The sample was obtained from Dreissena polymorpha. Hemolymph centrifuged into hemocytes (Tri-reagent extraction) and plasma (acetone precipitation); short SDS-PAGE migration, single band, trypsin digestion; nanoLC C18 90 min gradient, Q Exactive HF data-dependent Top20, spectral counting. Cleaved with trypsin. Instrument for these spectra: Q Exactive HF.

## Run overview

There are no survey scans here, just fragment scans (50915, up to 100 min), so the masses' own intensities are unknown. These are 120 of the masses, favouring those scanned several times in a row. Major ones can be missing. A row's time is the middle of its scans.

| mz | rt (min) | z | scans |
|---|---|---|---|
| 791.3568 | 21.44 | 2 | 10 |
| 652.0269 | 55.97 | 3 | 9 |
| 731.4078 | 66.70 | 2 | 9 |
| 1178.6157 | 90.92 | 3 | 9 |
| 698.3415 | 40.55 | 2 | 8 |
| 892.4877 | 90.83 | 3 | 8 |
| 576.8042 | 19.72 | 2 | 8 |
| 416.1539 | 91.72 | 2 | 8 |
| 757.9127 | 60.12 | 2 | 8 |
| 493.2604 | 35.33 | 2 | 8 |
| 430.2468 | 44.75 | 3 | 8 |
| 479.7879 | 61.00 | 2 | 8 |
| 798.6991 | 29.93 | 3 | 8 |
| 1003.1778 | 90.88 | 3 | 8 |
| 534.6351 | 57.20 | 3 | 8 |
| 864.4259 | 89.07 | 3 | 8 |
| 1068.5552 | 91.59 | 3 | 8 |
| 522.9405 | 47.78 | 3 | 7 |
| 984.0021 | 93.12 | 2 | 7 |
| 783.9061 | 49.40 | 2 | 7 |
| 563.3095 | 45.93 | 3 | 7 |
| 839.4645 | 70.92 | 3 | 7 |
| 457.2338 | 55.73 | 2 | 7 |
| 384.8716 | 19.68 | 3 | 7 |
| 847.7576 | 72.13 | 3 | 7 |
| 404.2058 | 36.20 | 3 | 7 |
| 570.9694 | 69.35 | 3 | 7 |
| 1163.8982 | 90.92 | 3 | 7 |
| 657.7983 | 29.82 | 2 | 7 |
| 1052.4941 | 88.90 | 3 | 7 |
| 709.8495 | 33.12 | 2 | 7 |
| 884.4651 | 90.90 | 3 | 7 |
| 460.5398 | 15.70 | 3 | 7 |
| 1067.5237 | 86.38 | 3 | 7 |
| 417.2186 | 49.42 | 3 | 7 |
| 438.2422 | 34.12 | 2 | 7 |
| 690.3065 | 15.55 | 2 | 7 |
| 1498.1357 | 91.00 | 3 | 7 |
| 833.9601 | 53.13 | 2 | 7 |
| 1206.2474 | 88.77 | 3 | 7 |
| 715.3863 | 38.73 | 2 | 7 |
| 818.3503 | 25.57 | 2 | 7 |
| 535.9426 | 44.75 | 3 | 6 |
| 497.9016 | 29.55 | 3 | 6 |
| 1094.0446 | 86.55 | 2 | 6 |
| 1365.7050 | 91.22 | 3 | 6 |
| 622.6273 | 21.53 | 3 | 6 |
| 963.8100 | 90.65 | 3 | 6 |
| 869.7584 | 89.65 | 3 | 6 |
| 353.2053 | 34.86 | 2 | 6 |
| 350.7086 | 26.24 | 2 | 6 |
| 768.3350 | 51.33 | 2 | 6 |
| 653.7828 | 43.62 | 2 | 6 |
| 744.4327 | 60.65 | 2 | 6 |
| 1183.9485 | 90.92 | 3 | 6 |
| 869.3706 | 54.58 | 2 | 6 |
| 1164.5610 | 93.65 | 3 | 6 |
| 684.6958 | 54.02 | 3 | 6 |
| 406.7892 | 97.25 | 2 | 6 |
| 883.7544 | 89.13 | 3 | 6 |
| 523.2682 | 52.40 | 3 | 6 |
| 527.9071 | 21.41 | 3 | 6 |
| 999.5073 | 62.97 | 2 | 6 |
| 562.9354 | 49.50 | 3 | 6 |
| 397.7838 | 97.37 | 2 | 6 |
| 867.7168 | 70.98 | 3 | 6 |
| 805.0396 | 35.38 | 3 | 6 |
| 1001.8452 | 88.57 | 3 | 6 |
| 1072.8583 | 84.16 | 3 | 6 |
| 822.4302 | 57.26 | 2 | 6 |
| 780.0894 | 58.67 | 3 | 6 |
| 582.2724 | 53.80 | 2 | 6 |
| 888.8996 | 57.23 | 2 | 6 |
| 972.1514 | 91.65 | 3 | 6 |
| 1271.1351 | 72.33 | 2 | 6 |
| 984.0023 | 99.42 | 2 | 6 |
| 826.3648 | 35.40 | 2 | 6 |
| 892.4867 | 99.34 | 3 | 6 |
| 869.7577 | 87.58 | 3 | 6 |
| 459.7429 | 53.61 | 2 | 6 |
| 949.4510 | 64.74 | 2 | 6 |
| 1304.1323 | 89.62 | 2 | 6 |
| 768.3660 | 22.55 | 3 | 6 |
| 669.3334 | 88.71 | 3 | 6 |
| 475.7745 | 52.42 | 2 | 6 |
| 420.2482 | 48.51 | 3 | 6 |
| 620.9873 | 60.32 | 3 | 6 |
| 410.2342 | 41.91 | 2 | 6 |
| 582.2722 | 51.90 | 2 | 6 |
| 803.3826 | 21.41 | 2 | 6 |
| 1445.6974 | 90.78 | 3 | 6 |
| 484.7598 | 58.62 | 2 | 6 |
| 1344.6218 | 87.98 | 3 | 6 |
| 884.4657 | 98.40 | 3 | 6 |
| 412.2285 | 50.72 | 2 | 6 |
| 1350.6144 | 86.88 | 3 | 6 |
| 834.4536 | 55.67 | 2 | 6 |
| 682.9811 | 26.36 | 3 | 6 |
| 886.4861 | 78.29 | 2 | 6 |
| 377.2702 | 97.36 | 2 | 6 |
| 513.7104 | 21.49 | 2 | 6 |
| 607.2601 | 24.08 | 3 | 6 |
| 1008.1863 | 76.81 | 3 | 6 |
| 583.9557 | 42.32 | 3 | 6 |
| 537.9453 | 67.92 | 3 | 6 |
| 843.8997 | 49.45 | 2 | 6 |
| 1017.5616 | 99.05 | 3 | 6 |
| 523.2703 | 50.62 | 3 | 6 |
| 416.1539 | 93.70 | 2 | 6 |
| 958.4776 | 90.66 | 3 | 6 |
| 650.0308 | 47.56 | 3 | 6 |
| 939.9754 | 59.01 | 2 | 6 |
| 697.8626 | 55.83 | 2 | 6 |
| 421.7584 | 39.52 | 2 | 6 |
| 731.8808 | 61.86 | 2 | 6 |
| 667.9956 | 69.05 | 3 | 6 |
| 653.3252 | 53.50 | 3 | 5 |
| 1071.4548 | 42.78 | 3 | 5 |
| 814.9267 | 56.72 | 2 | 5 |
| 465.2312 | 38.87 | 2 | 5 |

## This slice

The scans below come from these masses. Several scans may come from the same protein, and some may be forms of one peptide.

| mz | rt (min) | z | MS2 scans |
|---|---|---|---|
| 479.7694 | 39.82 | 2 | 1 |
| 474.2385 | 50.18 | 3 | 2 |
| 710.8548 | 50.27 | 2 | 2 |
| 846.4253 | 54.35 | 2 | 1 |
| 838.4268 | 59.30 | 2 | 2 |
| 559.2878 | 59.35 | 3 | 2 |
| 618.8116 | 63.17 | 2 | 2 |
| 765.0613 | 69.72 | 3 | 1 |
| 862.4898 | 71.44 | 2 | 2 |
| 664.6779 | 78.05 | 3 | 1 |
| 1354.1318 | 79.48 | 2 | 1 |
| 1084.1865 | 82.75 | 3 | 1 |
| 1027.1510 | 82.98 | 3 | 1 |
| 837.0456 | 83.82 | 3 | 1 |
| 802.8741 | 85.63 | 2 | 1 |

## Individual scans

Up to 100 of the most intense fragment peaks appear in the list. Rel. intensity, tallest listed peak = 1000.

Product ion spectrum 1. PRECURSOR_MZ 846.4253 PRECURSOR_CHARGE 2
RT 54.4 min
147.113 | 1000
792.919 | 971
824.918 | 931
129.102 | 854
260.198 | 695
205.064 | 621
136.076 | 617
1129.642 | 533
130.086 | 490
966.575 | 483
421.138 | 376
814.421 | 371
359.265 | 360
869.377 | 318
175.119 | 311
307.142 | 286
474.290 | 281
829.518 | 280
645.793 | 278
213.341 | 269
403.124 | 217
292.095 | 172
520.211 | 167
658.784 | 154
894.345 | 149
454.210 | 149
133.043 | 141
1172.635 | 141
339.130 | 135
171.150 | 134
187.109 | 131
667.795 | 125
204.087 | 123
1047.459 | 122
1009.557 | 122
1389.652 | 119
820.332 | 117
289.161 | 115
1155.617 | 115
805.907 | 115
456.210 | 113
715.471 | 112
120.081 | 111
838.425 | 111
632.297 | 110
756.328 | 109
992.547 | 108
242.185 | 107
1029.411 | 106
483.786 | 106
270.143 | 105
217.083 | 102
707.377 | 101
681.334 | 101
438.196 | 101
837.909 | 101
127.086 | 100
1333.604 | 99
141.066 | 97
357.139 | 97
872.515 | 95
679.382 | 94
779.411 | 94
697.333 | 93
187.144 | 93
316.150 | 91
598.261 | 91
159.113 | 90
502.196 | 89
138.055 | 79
Shortlist:
1) M[+15.9949]GSEVYHNLK[+43.0058]DVIK (35%)
Protein: Enolase (DPMN_159151, A0A9D4IQG2), if the peptide is right
Explained peaks:
m/z 147.113: y1
m/z 129.102: y1-18
m/z 260.198: y2
m/z 205.064: b2
m/z 136.076: imm. Y
m/z 130.086: y1-17
m/z 421.138: b4
m/z 814.421: parent-64^2
m/z 359.265: y3
m/z 474.290: y4
m/z 403.124: b4-18
m/z 292.095: b3
m/z 520.211: b5
m/z 658.784: b11-17^2
m/z 1172.635: y9
m/z 1047.459: b9
m/z 820.332: b7
m/z 1155.617: y9-17
m/z 456.210: b5-64
m/z 756.328: b7-64
m/z 992.547: y8-17
m/z 242.185: y2-18
m/z 837.909: parent-17^2
m/z 1333.604: b11
m/z 141.066: b2-64
m/z 357.139: b4-64
m/z 872.515: y7
m/z 316.150: int(SEV)
m/z 502.196: b5-18

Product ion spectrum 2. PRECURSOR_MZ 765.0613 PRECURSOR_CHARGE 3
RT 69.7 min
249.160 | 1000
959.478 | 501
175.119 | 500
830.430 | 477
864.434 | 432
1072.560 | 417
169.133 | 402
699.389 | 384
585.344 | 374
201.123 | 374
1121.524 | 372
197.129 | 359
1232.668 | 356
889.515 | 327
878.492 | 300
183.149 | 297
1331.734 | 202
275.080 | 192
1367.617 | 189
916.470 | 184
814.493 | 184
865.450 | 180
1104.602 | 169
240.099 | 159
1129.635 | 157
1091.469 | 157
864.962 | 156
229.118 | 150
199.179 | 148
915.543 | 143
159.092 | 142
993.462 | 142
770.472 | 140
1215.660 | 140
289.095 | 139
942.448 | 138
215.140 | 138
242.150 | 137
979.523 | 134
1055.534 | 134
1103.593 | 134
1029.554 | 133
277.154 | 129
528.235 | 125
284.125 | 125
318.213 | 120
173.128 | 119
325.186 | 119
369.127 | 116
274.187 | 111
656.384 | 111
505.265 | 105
Shortlist: unidentified

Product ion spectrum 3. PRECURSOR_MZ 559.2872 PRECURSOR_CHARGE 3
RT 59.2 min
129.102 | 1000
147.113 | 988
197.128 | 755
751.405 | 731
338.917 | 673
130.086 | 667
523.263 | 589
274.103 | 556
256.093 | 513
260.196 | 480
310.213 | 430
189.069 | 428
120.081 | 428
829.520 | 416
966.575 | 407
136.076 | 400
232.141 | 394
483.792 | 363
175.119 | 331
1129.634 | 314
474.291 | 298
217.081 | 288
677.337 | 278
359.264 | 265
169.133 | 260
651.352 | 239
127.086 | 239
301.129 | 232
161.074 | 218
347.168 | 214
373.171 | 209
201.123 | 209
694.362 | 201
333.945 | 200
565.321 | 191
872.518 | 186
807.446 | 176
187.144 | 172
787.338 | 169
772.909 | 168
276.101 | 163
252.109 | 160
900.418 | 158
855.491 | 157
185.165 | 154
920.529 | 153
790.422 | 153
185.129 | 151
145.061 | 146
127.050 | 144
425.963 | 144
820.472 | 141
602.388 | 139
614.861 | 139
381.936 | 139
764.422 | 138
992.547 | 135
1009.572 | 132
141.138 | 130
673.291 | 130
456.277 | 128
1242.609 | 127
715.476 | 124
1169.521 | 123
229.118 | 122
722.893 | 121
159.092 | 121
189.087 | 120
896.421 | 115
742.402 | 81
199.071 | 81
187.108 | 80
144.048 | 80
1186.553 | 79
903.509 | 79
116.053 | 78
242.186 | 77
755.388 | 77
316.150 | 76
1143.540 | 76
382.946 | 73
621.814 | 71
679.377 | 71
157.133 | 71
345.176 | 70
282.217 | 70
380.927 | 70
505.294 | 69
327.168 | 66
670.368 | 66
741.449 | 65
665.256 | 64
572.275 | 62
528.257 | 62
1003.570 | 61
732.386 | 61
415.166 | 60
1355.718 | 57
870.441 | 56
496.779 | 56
Shortlist: no confident match

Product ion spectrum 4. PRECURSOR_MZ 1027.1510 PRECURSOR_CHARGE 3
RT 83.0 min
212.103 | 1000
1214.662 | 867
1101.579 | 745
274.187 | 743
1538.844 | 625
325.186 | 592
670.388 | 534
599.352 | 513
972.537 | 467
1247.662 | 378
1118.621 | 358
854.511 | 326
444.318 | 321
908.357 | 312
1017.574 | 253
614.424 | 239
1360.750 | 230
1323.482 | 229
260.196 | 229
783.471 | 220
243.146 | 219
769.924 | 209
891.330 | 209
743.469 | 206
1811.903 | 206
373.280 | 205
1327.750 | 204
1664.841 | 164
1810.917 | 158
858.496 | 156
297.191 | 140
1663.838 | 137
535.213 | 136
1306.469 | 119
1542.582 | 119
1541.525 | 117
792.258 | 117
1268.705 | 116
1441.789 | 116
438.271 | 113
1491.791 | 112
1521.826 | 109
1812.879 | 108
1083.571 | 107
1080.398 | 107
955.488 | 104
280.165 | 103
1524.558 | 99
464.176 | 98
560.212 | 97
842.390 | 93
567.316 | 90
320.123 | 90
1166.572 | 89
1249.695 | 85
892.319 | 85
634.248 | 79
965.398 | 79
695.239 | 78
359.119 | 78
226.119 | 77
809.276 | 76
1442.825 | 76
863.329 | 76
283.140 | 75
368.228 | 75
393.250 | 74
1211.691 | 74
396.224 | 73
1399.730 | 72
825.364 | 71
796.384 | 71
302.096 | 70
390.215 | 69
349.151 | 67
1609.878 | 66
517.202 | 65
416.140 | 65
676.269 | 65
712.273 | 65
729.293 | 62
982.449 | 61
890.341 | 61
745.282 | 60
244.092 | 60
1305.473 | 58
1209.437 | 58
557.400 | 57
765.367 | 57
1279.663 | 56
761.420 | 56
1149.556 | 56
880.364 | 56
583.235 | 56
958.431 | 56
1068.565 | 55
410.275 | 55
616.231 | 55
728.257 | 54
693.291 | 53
Shortlist:
1) YGQDAC[+57.0215]NVGDEGGFAPNILENDEGLALLK (99%)
Protein: Enolase (DPMN_159151, A0A9D4IQG2)
Explained peaks:
m/z 212.103: int(PN)
m/z 1214.662: y11
m/z 1101.579: y10
m/z 1538.844: y14
m/z 325.186: int(PNI)
m/z 972.537: y9
m/z 444.318: y4
m/z 908.357: b8
m/z 614.424: y6
m/z 1323.482: b13
m/z 260.196: y2
m/z 769.924: y14^2
m/z 891.330: b8-17
m/z 743.469: y7
m/z 373.280: y3
m/z 1327.750: y12
m/z 858.496: y8
m/z 535.213: b5
m/z 1306.469: b13-17
m/z 792.258: b7-17
m/z 1441.789: y13
m/z 438.271: int(PNIL)
m/z 1521.826: y14-17
m/z 1083.571: y10-18
m/z 1080.398: b10
m/z 1524.558: b15-17
m/z 464.176: b4
m/z 567.316: int(PNILE)
m/z 695.239: b6
m/z 359.119: int(END)
m/z 283.140: int(APN)
m/z 396.224: int(APNI)
m/z 302.096: int(GDE)
m/z 349.151: b3
m/z 1609.878: y15
m/z 517.202: b5-18
m/z 416.140: int(NDEG)
m/z 890.341: b8-18
m/z 244.092: int(QD)
m/z 1305.473: b13-18
m/z 1209.437: b11
m/z 557.400: y5
m/z 761.420: y14-17^2
m/z 880.364: a8

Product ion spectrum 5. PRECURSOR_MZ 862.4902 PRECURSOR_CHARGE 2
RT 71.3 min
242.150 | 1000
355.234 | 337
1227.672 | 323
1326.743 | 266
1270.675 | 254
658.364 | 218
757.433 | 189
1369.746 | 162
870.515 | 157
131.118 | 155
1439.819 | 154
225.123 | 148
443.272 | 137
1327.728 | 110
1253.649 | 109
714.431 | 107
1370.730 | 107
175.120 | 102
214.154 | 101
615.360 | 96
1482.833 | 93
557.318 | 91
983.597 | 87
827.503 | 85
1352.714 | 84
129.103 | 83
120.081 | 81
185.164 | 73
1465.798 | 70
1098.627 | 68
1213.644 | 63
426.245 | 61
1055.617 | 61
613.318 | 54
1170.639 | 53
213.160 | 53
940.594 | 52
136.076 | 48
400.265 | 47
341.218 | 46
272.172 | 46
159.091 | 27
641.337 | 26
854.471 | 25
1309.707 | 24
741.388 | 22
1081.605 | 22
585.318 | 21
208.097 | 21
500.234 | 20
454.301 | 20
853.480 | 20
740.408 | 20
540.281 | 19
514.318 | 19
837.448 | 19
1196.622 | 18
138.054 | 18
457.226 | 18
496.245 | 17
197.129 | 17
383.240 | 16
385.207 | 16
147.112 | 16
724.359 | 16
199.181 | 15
Shortlist:
1) IQIVGDDLLVTNPK[+43.0058]R (90%)
Protein: Enolase (DPMN_159151, A0A9D4IQG2)
Explained peaks:
m/z 242.150: b2
m/z 355.234: b3
m/z 1270.675: y11
m/z 658.364: y5
m/z 757.433: y6
m/z 1369.746: y12
m/z 870.515: y7
m/z 225.123: b2-17
m/z 443.272: y3
m/z 1253.649: y11-17
m/z 175.120: y1
m/z 214.154: a2
m/z 1482.833: y13
m/z 557.318: y4
m/z 983.597: y8
m/z 1352.714: y12-17
m/z 185.164: int(IV-28)
m/z 1465.798: y13-17
m/z 1098.627: y9
m/z 1213.644: y10
m/z 426.245: y3-17
m/z 213.160: int(IV)
m/z 341.218: int(QIV)
m/z 641.337: y5-17
m/z 854.471: b8
m/z 1081.605: y9-17
m/z 454.301: b4
m/z 853.480: parent-18^2
m/z 740.408: y6-17
m/z 1196.622: y10-17
m/z 457.226: int(DDLL)
m/z 385.207: int(IVGD)
m/z 724.359: b7-17

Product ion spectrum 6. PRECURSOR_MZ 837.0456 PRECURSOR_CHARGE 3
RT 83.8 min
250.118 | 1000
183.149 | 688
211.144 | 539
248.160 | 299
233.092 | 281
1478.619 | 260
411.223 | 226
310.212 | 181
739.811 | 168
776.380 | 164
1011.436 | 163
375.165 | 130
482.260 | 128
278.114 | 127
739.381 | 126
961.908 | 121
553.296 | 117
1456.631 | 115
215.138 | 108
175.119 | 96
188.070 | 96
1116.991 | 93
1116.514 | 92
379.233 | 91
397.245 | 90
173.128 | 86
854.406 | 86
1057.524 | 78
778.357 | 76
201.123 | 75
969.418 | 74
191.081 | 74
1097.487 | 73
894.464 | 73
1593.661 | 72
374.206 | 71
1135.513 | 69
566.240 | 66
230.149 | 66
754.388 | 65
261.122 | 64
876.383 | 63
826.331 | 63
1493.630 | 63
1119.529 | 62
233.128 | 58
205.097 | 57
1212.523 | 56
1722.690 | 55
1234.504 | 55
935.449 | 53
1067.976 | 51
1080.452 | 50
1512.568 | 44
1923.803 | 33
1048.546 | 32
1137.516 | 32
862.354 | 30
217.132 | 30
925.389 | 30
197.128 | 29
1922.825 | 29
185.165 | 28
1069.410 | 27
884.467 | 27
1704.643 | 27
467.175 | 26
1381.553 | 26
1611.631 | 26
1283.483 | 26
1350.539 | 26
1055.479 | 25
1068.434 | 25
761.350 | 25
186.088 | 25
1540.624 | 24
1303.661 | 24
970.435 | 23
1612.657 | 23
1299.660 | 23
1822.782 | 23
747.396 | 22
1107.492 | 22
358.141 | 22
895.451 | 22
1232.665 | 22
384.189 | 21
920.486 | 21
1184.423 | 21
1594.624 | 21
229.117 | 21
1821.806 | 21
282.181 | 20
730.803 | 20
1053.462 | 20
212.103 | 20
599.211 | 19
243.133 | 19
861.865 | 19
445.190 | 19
Shortlist:
1) NYPIVSIEDPFDQDDWAAYTK with a sodium ion in place of a proton (+21.982 Da); the site is not settled (90%)
Protein: Enolase (DPMN_159151, A0A9D4IQG2)
Explained peaks:
m/z 250.118: a2
m/z 183.149: int(PI-28)
m/z 211.144: int(PI)
m/z 248.160: y2
m/z 1478.619: y12
m/z 411.223: y3
m/z 310.212: int(PIV)
m/z 739.811: y12^2
m/z 1011.436: y17^2
m/z 375.165: b3
m/z 482.260: y4
m/z 278.114: b2
m/z 739.381: y6
m/z 961.908: y16^2
m/z 553.296: y5
m/z 215.138: int(IE-28)
m/z 1116.514: y19^2
m/z 397.245: int(PIVS)
m/z 173.128: int(SI-28)
m/z 854.406: y7
m/z 201.123: int(SI)
m/z 969.418: y8
m/z 1097.487: y9
m/z 1593.661: y13
m/z 374.206: int(YPI)
m/z 230.149: y2-18
m/z 261.122: int(YP)
m/z 233.128: int(YP-28)
m/z 1722.690: y14
m/z 1234.504: y10
m/z 1067.976: y18^2
m/z 1080.452: y9-17
m/z 1922.825: y16
m/z 1381.553: y11
m/z 1107.492: y19-18^2
m/z 358.141: b3-17
m/z 730.803: y12-18^2
m/z 243.133: int(IE)
m/z 445.190: int(SIED)

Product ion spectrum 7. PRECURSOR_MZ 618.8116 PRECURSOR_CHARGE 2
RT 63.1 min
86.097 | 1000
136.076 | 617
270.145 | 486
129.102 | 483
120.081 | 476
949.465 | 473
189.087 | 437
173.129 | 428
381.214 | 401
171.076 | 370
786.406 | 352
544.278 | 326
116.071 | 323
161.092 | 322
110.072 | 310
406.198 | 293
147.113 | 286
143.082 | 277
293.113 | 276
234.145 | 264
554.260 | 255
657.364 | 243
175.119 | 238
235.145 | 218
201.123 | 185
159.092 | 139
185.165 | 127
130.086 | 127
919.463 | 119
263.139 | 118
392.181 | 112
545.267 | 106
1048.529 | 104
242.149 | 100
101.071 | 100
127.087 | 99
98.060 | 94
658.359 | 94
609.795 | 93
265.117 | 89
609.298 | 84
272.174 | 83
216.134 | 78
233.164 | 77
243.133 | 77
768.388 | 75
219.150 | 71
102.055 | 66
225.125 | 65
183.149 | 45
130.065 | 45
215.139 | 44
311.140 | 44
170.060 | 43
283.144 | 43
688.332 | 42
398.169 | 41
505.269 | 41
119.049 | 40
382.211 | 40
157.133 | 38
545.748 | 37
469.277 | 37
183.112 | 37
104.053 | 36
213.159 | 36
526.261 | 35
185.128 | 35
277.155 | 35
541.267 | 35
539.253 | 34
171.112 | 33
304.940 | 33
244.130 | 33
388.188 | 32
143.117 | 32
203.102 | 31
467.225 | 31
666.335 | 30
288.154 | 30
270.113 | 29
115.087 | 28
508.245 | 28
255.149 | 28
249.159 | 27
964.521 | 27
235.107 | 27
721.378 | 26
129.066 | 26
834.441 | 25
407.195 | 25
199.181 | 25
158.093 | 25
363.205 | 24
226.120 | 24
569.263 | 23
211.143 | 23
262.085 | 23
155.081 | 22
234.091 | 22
Shortlist:
1) STVYEIYFSK (99%)
Protein: F-actin-capping protein subunit beta (DPMN_120165, A0A9D4GMS8)
Explained peaks:
m/z 86.097: imm. L/I
m/z 136.076: imm. Y
m/z 270.145: b3-18
m/z 129.102: y1-18
m/z 120.081: imm. F
m/z 949.465: y7
m/z 189.087: b2
m/z 173.129: int(TV-28)
m/z 381.214: y3
m/z 171.076: b2-18
m/z 786.406: y6
m/z 544.278: y4
m/z 161.092: a2
m/z 406.198: int(YEI)
m/z 147.113: y1
m/z 293.113: int(YE)
m/z 234.145: y2
m/z 657.364: y5
m/z 235.145: int(VY-28)
m/z 201.123: int(TV)
m/z 130.086: y1-17
m/z 263.139: int(VY)
m/z 392.181: int(VYE)
m/z 1048.529: y8
m/z 265.117: int(YE-28)
m/z 216.134: y2-18
m/z 243.133: int(EI)
m/z 768.388: y6-18
m/z 102.055: imm. E
m/z 225.125: int(EI-18)
m/z 215.139: int(EI-28)
m/z 311.140: int(YF)
m/z 283.144: int(YF-28)
m/z 398.169: int(YFS)
m/z 505.269: int(VYEI)
m/z 183.112: int(TV-18)
m/z 526.261: y4-18
m/z 277.155: int(IY)
m/z 388.188: int(YEI-18)
m/z 288.154: b3
m/z 249.159: int(IY-28)
m/z 235.107: int(FS)
m/z 363.205: y3-18
m/z 569.263: int(YEIY)

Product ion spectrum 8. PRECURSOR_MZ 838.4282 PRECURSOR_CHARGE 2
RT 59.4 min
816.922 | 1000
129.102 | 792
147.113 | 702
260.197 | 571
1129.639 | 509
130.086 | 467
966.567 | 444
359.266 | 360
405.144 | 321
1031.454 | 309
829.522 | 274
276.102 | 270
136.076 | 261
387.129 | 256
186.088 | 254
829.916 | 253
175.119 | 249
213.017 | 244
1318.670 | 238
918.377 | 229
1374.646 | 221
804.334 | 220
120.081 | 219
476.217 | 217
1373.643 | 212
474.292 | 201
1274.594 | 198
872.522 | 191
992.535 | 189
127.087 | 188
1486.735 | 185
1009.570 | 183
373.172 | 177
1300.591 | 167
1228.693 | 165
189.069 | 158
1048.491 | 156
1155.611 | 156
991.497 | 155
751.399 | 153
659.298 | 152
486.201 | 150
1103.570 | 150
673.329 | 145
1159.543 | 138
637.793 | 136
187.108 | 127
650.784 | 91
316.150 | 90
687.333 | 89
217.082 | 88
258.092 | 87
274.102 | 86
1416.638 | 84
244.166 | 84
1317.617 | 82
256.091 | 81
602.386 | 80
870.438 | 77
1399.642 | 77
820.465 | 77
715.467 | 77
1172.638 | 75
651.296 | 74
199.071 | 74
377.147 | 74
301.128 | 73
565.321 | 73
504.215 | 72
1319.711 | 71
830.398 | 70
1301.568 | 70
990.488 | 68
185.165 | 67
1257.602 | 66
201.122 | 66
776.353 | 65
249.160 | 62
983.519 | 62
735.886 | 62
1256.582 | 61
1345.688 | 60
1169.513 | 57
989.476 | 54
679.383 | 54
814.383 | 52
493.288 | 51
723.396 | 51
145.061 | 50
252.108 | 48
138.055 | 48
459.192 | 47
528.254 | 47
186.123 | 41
Shortlist:
1) MGSEVYHNLK[+43.0058]DVIK (85%)
Protein: Enolase (DPMN_159151, A0A9D4IQG2)
Explained peaks:
m/z 129.102: y1-18
m/z 147.113: y1
m/z 260.197: y2
m/z 130.086: y1-17
m/z 359.266: y3
m/z 405.144: b4
m/z 1031.454: b9
m/z 276.102: b3
m/z 136.076: imm. Y
m/z 387.129: b4-18
m/z 829.916: parent-17^2
m/z 918.377: b8
m/z 804.334: b7
m/z 476.217: a5
m/z 474.292: y4
m/z 872.522: y7
m/z 1009.570: y8
m/z 373.172: int(GSEV)
m/z 189.069: b2
m/z 1155.611: y9-17
m/z 659.298: b11^2
m/z 486.201: b5-18
m/z 650.784: b11-17^2
m/z 316.150: int(SEV)
m/z 258.092: b3-18
m/z 274.102: int(GSE)
m/z 256.091: int(GSE-18)
m/z 1399.642: b12-17
m/z 1172.638: y9
m/z 377.147: a4
m/z 504.215: b5
m/z 735.886: y12-17^2
m/z 528.254: int(YHNL)

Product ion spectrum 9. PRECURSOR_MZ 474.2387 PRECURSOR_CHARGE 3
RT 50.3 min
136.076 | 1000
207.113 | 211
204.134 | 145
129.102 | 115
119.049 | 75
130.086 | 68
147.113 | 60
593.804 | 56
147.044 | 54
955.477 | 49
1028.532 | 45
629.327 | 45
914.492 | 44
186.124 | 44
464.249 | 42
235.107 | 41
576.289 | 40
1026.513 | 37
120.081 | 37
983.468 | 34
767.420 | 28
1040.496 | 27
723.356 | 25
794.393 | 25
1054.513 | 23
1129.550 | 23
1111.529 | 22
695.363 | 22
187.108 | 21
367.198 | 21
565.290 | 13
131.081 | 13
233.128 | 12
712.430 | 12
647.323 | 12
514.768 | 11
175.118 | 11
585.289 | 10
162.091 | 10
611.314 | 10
Shortlist:
1) YAGTNFRFPYGK (99%)
Protein: Enolase (DPMN_159151, A0A9D4IQG2)
Explained peaks:
m/z 136.076: imm. Y
m/z 207.113: a2
m/z 204.134: y2
m/z 129.102: y1-18
m/z 130.086: y1-17
m/z 147.113: y1
m/z 593.804: y10^2
m/z 1028.532: y8
m/z 629.327: y11^2
m/z 914.492: y7
m/z 186.124: y2-18
m/z 464.249: y4
m/z 235.107: b2
m/z 1026.513: a9
m/z 120.081: imm. F
m/z 767.420: y6
m/z 1054.513: b9
m/z 187.108: y2-17
m/z 367.198: y3
m/z 565.290: y9^2
m/z 514.768: y8^2
m/z 585.289: y10-17^2
m/z 611.314: y5

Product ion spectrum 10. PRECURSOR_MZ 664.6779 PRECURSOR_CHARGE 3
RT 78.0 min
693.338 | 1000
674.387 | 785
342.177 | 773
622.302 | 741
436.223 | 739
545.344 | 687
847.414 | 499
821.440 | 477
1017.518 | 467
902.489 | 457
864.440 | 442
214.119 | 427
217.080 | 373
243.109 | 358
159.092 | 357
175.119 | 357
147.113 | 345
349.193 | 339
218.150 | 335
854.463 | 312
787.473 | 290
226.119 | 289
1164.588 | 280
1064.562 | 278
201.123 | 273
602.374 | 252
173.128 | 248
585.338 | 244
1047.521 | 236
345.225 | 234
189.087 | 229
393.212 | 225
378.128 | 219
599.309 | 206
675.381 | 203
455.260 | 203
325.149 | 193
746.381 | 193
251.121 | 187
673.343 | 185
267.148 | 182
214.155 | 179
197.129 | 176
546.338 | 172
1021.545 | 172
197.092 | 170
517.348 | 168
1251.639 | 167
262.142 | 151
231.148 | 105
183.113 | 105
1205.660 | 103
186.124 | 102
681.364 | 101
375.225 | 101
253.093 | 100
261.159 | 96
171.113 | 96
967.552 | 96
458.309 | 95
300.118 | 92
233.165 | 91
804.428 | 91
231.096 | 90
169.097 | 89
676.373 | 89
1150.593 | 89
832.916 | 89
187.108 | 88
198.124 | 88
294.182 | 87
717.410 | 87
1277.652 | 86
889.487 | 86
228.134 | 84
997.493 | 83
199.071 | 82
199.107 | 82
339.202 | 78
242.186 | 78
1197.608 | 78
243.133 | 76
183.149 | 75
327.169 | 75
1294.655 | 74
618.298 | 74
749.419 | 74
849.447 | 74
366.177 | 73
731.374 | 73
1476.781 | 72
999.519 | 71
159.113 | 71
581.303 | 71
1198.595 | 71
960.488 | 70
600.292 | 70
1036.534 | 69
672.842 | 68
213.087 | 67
Shortlist:
1) VNQIGSVTESIK[+43.0058]AWSMAK (90%)
Protein: Enolase (DPMN_159151, A0A9D4IQG2)
Explained peaks:
m/z 693.338: y6
m/z 342.177: b3
m/z 622.302: y5
m/z 436.223: y4
m/z 847.414: y7-17
m/z 864.440: y7
m/z 214.119: b2
m/z 159.092: imm. W
m/z 147.113: y1
m/z 349.193: y3
m/z 218.150: y2
m/z 1064.562: y9
m/z 201.123: y2-17
m/z 1047.521: y9-17
m/z 599.309: b6
m/z 455.260: b4
m/z 325.149: b3-17
m/z 197.092: b2-17
m/z 186.124: a2
m/z 681.364: b7-17
m/z 997.493: b10-18
m/z 1294.655: y11
m/z 581.303: b6-18
m/z 960.488: y8-17

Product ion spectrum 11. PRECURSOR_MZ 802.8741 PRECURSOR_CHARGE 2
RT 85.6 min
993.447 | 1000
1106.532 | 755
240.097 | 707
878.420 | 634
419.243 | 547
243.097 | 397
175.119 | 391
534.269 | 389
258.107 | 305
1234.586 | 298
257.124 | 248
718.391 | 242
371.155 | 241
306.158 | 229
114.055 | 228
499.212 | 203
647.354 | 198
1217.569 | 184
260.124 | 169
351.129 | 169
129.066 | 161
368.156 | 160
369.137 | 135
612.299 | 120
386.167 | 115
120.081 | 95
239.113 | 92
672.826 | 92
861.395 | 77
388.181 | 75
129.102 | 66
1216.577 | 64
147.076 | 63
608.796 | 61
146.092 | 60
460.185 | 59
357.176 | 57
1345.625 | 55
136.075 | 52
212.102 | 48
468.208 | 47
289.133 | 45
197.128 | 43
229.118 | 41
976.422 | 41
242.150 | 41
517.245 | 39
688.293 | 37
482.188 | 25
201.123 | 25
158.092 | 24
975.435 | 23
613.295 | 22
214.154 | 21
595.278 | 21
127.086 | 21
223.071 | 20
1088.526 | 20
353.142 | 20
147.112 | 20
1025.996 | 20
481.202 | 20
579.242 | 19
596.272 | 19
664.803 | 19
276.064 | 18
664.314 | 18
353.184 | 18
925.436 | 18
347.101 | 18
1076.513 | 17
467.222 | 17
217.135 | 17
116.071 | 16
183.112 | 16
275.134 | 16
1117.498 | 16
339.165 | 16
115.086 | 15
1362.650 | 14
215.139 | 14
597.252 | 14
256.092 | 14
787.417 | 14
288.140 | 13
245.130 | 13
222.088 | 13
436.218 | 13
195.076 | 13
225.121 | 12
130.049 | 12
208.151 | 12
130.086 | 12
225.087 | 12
Shortlist:
1) [+42.0106]-AEQQLDC[+57.0215]ALDLMR (99%)
Protein: F-actin-capping protein subunit beta (DPMN_120165, A0A9D4GMS8)
Explained peaks:
m/z 993.447: y8
m/z 1106.532: y9
m/z 240.097: int(EQ-18)
m/z 878.420: y7
m/z 419.243: y3
m/z 243.097: b2
m/z 175.119: y1
m/z 534.269: y4
m/z 258.107: int(EQ)
m/z 1234.586: y10
m/z 257.124: int(QQ)
m/z 718.391: y6
m/z 371.155: b3
m/z 306.158: y2
m/z 114.055: b1
m/z 499.212: b4
m/z 647.354: y5
m/z 1217.569: y10-17
m/z 368.156: int(EQQ-18)
m/z 612.299: b5
m/z 386.167: int(EQQ)
m/z 672.826: y11-18^2
m/z 861.395: y7-17
m/z 1216.577: y10-18
m/z 608.796: y10-18^2
m/z 460.185: int(LDC[+57.0215]A)
m/z 357.176: int(QLD)
m/z 1345.625: y11-17
m/z 289.133: y2-17
m/z 229.118: int(LD)
m/z 976.422: y8-17
m/z 242.150: int(QL)
m/z 517.245: y4-17
m/z 482.188: b4-17
m/z 201.123: int(LD-28)
m/z 158.092: y1-17
m/z 975.435: y8-18
m/z 214.154: int(QL-28)
m/z 1088.526: y9-18
m/z 353.142: b3-18
m/z 481.202: b4-18
m/z 276.064: int(DC[+57.0215])
m/z 347.101: int(DC[+57.0215]A)
m/z 217.135: int(LM-28)
m/z 1362.650: y11
m/z 245.130: int(LM)
m/z 225.087: b2-18

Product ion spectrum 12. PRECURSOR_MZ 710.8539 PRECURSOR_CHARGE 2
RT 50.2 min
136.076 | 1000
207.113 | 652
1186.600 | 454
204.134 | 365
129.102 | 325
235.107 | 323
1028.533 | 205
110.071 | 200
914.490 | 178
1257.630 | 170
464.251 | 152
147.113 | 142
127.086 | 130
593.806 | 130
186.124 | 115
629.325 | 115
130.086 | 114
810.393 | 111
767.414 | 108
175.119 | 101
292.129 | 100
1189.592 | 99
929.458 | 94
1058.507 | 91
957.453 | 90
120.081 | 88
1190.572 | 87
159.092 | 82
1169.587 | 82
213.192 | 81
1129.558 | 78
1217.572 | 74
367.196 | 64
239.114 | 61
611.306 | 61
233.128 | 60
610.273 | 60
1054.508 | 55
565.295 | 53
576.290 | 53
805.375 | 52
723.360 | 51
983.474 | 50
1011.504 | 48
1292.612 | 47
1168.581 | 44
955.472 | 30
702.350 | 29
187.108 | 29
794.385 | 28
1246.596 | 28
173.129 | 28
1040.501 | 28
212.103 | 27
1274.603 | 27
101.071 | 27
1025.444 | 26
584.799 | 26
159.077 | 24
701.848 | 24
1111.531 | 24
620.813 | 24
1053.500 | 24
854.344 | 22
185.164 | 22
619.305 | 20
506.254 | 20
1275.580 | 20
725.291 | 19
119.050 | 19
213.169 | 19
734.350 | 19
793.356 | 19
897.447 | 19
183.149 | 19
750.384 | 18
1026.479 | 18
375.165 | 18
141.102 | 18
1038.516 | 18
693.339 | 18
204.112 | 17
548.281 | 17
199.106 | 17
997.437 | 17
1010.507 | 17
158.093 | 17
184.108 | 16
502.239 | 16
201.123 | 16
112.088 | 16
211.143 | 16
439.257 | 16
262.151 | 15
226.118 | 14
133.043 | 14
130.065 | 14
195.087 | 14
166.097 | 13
The same neutral mass as scan 9, in a different charge state and at about the same time. The peaks in common include that scan's y3, y4, y6, y7, y8, y9^2, y10^2 and y11^2.
Shortlist:
1) YAGTNFRFPYGK (99%)
Protein: Enolase (DPMN_159151, A0A9D4IQG2)
Explained peaks:
m/z 136.076: imm. Y
m/z 207.113: a2
m/z 1186.600: y10
m/z 204.134: y2
m/z 129.102: y1-18
m/z 235.107: b2
m/z 1028.533: y8
m/z 914.490: y7
m/z 1257.630: y11
m/z 464.251: y4
m/z 147.113: y1
m/z 593.806: y10^2
m/z 186.124: y2-18
m/z 629.325: y11^2
m/z 130.086: y1-17
m/z 810.393: b7
m/z 767.414: y6
m/z 292.129: b3
m/z 929.458: a8
m/z 957.453: b8
m/z 120.081: imm. F
m/z 1169.587: y10-17
m/z 1217.572: b10
m/z 367.196: y3
m/z 1054.508: b9
m/z 565.295: y9^2
m/z 1011.504: y8-17
m/z 1168.581: y10-18
m/z 702.350: parent-17^2
m/z 187.108: y2-17
m/z 1246.596: a11
m/z 1274.603: b11
m/z 584.799: y10-18^2
m/z 159.077: int(GT)
m/z 701.848: parent-18^2
m/z 620.813: y11-17^2
m/z 506.254: y8-17^2
m/z 793.356: b7-17
m/z 897.447: y7-17
m/z 750.384: y6-17
m/z 375.165: b4-18
m/z 112.088: imm. R-17

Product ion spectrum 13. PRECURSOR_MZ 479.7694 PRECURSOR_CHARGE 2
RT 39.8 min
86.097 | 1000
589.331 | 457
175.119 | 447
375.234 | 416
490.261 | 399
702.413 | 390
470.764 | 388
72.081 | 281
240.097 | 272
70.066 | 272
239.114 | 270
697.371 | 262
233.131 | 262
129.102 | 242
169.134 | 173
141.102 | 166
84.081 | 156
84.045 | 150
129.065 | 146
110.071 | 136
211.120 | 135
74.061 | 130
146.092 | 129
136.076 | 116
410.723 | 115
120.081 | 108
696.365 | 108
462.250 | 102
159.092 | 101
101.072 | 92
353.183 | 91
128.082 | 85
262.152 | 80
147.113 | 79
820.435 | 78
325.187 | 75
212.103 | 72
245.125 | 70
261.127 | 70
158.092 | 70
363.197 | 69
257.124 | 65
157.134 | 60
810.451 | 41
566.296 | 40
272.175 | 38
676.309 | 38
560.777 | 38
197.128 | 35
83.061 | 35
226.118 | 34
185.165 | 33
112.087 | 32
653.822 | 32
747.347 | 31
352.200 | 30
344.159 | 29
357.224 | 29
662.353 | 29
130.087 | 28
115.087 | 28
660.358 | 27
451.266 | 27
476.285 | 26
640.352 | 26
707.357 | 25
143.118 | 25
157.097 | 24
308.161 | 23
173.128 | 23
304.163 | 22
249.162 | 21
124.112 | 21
Shortlist:
1) QQIVDLSR (99%)
Protein: Uncharacterized protein (DPMN_027131, A0A9D4LUP3)
Explained peaks:
m/z 86.097: imm. L/I
m/z 589.331: y5
m/z 175.119: y1
m/z 375.234: y3
m/z 490.261: y4
m/z 702.413: y6
m/z 470.764: parent-18^2
m/z 72.081: imm. V
m/z 240.097: b2-17
m/z 239.114: b2-18
m/z 84.045: imm. Q-17
m/z 101.072: a1
m/z 353.183: b3-17
m/z 262.152: y2
m/z 245.125: y2-17
m/z 158.092: y1-17
m/z 257.124: b2
m/z 566.296: b5-18
m/z 112.087: imm. R-17
m/z 352.200: b3-18
m/z 357.224: y3-18
m/z 451.266: b4-18

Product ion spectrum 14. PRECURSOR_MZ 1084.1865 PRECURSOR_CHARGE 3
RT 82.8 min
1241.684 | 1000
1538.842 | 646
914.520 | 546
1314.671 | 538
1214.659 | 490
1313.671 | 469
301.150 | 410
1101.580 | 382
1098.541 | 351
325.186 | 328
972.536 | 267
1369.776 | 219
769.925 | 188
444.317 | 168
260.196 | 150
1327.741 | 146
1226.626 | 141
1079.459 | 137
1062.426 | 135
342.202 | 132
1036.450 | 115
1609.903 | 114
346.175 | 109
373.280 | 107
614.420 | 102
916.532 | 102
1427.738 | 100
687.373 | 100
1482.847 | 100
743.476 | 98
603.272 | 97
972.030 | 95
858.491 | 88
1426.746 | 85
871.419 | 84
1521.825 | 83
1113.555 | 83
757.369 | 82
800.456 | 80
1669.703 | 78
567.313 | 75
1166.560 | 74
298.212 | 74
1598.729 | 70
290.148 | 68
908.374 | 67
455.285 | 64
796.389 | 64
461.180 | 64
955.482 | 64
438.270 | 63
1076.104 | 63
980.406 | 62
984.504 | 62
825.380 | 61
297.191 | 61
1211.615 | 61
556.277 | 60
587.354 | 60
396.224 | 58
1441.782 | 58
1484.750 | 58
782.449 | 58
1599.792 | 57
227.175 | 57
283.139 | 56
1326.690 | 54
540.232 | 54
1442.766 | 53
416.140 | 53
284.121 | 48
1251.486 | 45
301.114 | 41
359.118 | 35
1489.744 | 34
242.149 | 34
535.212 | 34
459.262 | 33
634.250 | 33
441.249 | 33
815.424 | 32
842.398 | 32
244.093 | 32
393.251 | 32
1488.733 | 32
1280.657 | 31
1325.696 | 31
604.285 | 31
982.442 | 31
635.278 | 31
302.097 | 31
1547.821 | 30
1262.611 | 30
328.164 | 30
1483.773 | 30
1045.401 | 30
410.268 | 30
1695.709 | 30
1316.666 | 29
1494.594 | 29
Compared with scan 4, the neutral mass is about 171.11 Da heavier. The peaks in common include that scan's y8, y9, y10, y11, y12, y13, y14 and y14^2. Shifted by that mass: that scan's b4 to 635.278 (b5 here), b8 to 1079.459 (b9 here), b13 to 1494.594 (b14 here).
Shortlist:
1) K[+43.0058]YGQDAC[+57.0215]NVGDEGGFAPNILENDEGLALLK (85%)
Protein: Enolase (DPMN_159151, A0A9D4IQG2)
Explained peaks:
m/z 1538.842: y14
m/z 1214.659: y11
m/z 1101.580: y10
m/z 325.186: int(PNI)
m/z 972.536: y9
m/z 769.925: y14^2
m/z 444.317: y4
m/z 260.196: y2
m/z 1327.741: y12
m/z 1079.459: b9
m/z 1062.426: b9-17
m/z 373.280: y3
m/z 614.420: y6
m/z 743.476: y7
m/z 858.491: y8
m/z 1521.825: y14-17
m/z 567.313: int(PNILE)
m/z 298.212: int(LAL)
m/z 438.270: int(PNIL)
m/z 396.224: int(APNI)
m/z 1441.782: y13
m/z 283.139: int(APN)
m/z 540.232: b9^2
m/z 416.140: int(NDEG)
m/z 301.114: int(GQD)
m/z 359.118: int(END)
m/z 242.149: int(GLA)
m/z 244.093: int(EGG)
m/z 635.278: b5
m/z 302.097: int(GDE)
m/z 1494.594: b14

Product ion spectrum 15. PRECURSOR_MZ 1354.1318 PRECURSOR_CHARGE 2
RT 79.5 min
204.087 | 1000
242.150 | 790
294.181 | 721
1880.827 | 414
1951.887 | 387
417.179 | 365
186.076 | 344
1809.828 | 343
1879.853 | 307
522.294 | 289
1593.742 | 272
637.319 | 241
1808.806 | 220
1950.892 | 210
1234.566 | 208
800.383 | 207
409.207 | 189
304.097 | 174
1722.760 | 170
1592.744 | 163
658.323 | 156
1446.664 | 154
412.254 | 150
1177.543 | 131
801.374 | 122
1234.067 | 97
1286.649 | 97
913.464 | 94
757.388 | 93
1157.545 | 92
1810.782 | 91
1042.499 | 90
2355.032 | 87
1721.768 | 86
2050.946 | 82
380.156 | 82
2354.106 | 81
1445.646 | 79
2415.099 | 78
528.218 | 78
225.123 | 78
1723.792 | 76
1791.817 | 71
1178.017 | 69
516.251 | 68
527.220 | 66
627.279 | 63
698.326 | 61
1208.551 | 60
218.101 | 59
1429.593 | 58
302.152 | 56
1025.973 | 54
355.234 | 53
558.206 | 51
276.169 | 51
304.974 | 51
Shortlist:
1) IQIGMDVAASEFC[+57.0215]KDELYDLDFK (99%)
Protein: Enolase (DPMN_159151, A0A9D4IQG2)
Explained peaks:
m/z 242.150: b2
m/z 294.181: y2
m/z 1951.887: y16+i
m/z 417.179: int(IGMD)
m/z 1879.853: y15
m/z 522.294: y4
m/z 1593.742: y12+i
m/z 637.319: y5
m/z 1808.806: y14
m/z 1950.892: y16
m/z 800.383: y6
m/z 409.207: y3
m/z 304.097: int(GMD)
m/z 1722.760: y13+i
m/z 1592.744: y12
m/z 658.323: b6
m/z 412.254: b4
m/z 913.464: y7
m/z 757.388: b7
m/z 1157.545: y9
m/z 1042.499: y8
m/z 1721.768: y13
m/z 1445.646: y11
m/z 225.123: b2-17
m/z 302.152: int(IGM)
m/z 355.234: b3
m/z 276.169: y2-18

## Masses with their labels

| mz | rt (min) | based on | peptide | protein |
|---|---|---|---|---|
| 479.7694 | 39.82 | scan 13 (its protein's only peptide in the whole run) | QQIVDLSR | Uncharacterized protein (A0A9D4LUP3) (rests on one peptide) |
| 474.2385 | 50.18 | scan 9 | YAGTNFRFPYGK | Enolase (A0A9D4IQG2) |
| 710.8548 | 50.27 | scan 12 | YAGTNFRFPYGK | Enolase (A0A9D4IQG2) |
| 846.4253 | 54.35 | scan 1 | M[+15.9949]GSEVYHNLK[+43.0058]DVIK (only a guess) | Enolase (A0A9D4IQG2), if the peptide is right |
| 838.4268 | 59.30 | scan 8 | MGSEVYHNLK[+43.0058]DVIK | Enolase (A0A9D4IQG2) |
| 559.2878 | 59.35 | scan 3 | unknown | - |
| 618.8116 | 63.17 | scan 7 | STVYEIYFSK | F-actin-capping protein subunit beta (A0A9D4GMS8) |
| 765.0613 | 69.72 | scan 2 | unknown | - |
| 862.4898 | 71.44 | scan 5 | IQIVGDDLLVTNPK[+43.0058]R | Enolase (A0A9D4IQG2) |
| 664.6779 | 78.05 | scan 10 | VNQIGSVTESIK[+43.0058]AWSMAK | Enolase (A0A9D4IQG2) |
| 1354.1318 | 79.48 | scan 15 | IQIGMDVAASEFC[+57.0215]KDELYDLDFK | Enolase (A0A9D4IQG2) |
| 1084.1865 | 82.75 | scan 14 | K[+43.0058]YGQDAC[+57.0215]NVGDEGGFAPNILENDEGLALLK | Enolase (A0A9D4IQG2) |
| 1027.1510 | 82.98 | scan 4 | YGQDAC[+57.0215]NVGDEGGFAPNILENDEGLALLK | Enolase (A0A9D4IQG2) |
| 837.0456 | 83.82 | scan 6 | NYPIVSIEDPFDQDDWAAYTK with a sodium ion in place of a proton (+21.982 Da); the site is not settled | Enolase (A0A9D4IQG2) |
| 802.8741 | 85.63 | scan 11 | [+42.0106]-AEQQLDC[+57.0215]ALDLMR | F-actin-capping protein subunit beta (A0A9D4GMS8) |

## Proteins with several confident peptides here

- Scans 4, 5, 6, 8, 9, 10, 12, 14 and 15: 8 peptides of Enolase (DPMN_159151, A0A9D4IQG2). These scans cover residues 184-197, 199-228, 240-262, 287-307, 314-328, 345-362 and 424-435 of its 436 residues. Scan 1 may belong here too.
- Scans 7 and 11: 2 peptides of F-actin-capping protein subunit beta (DPMN_120165, A0A9D4GMS8). These scans cover residues 2-14 and 224-233 of its 271 residues.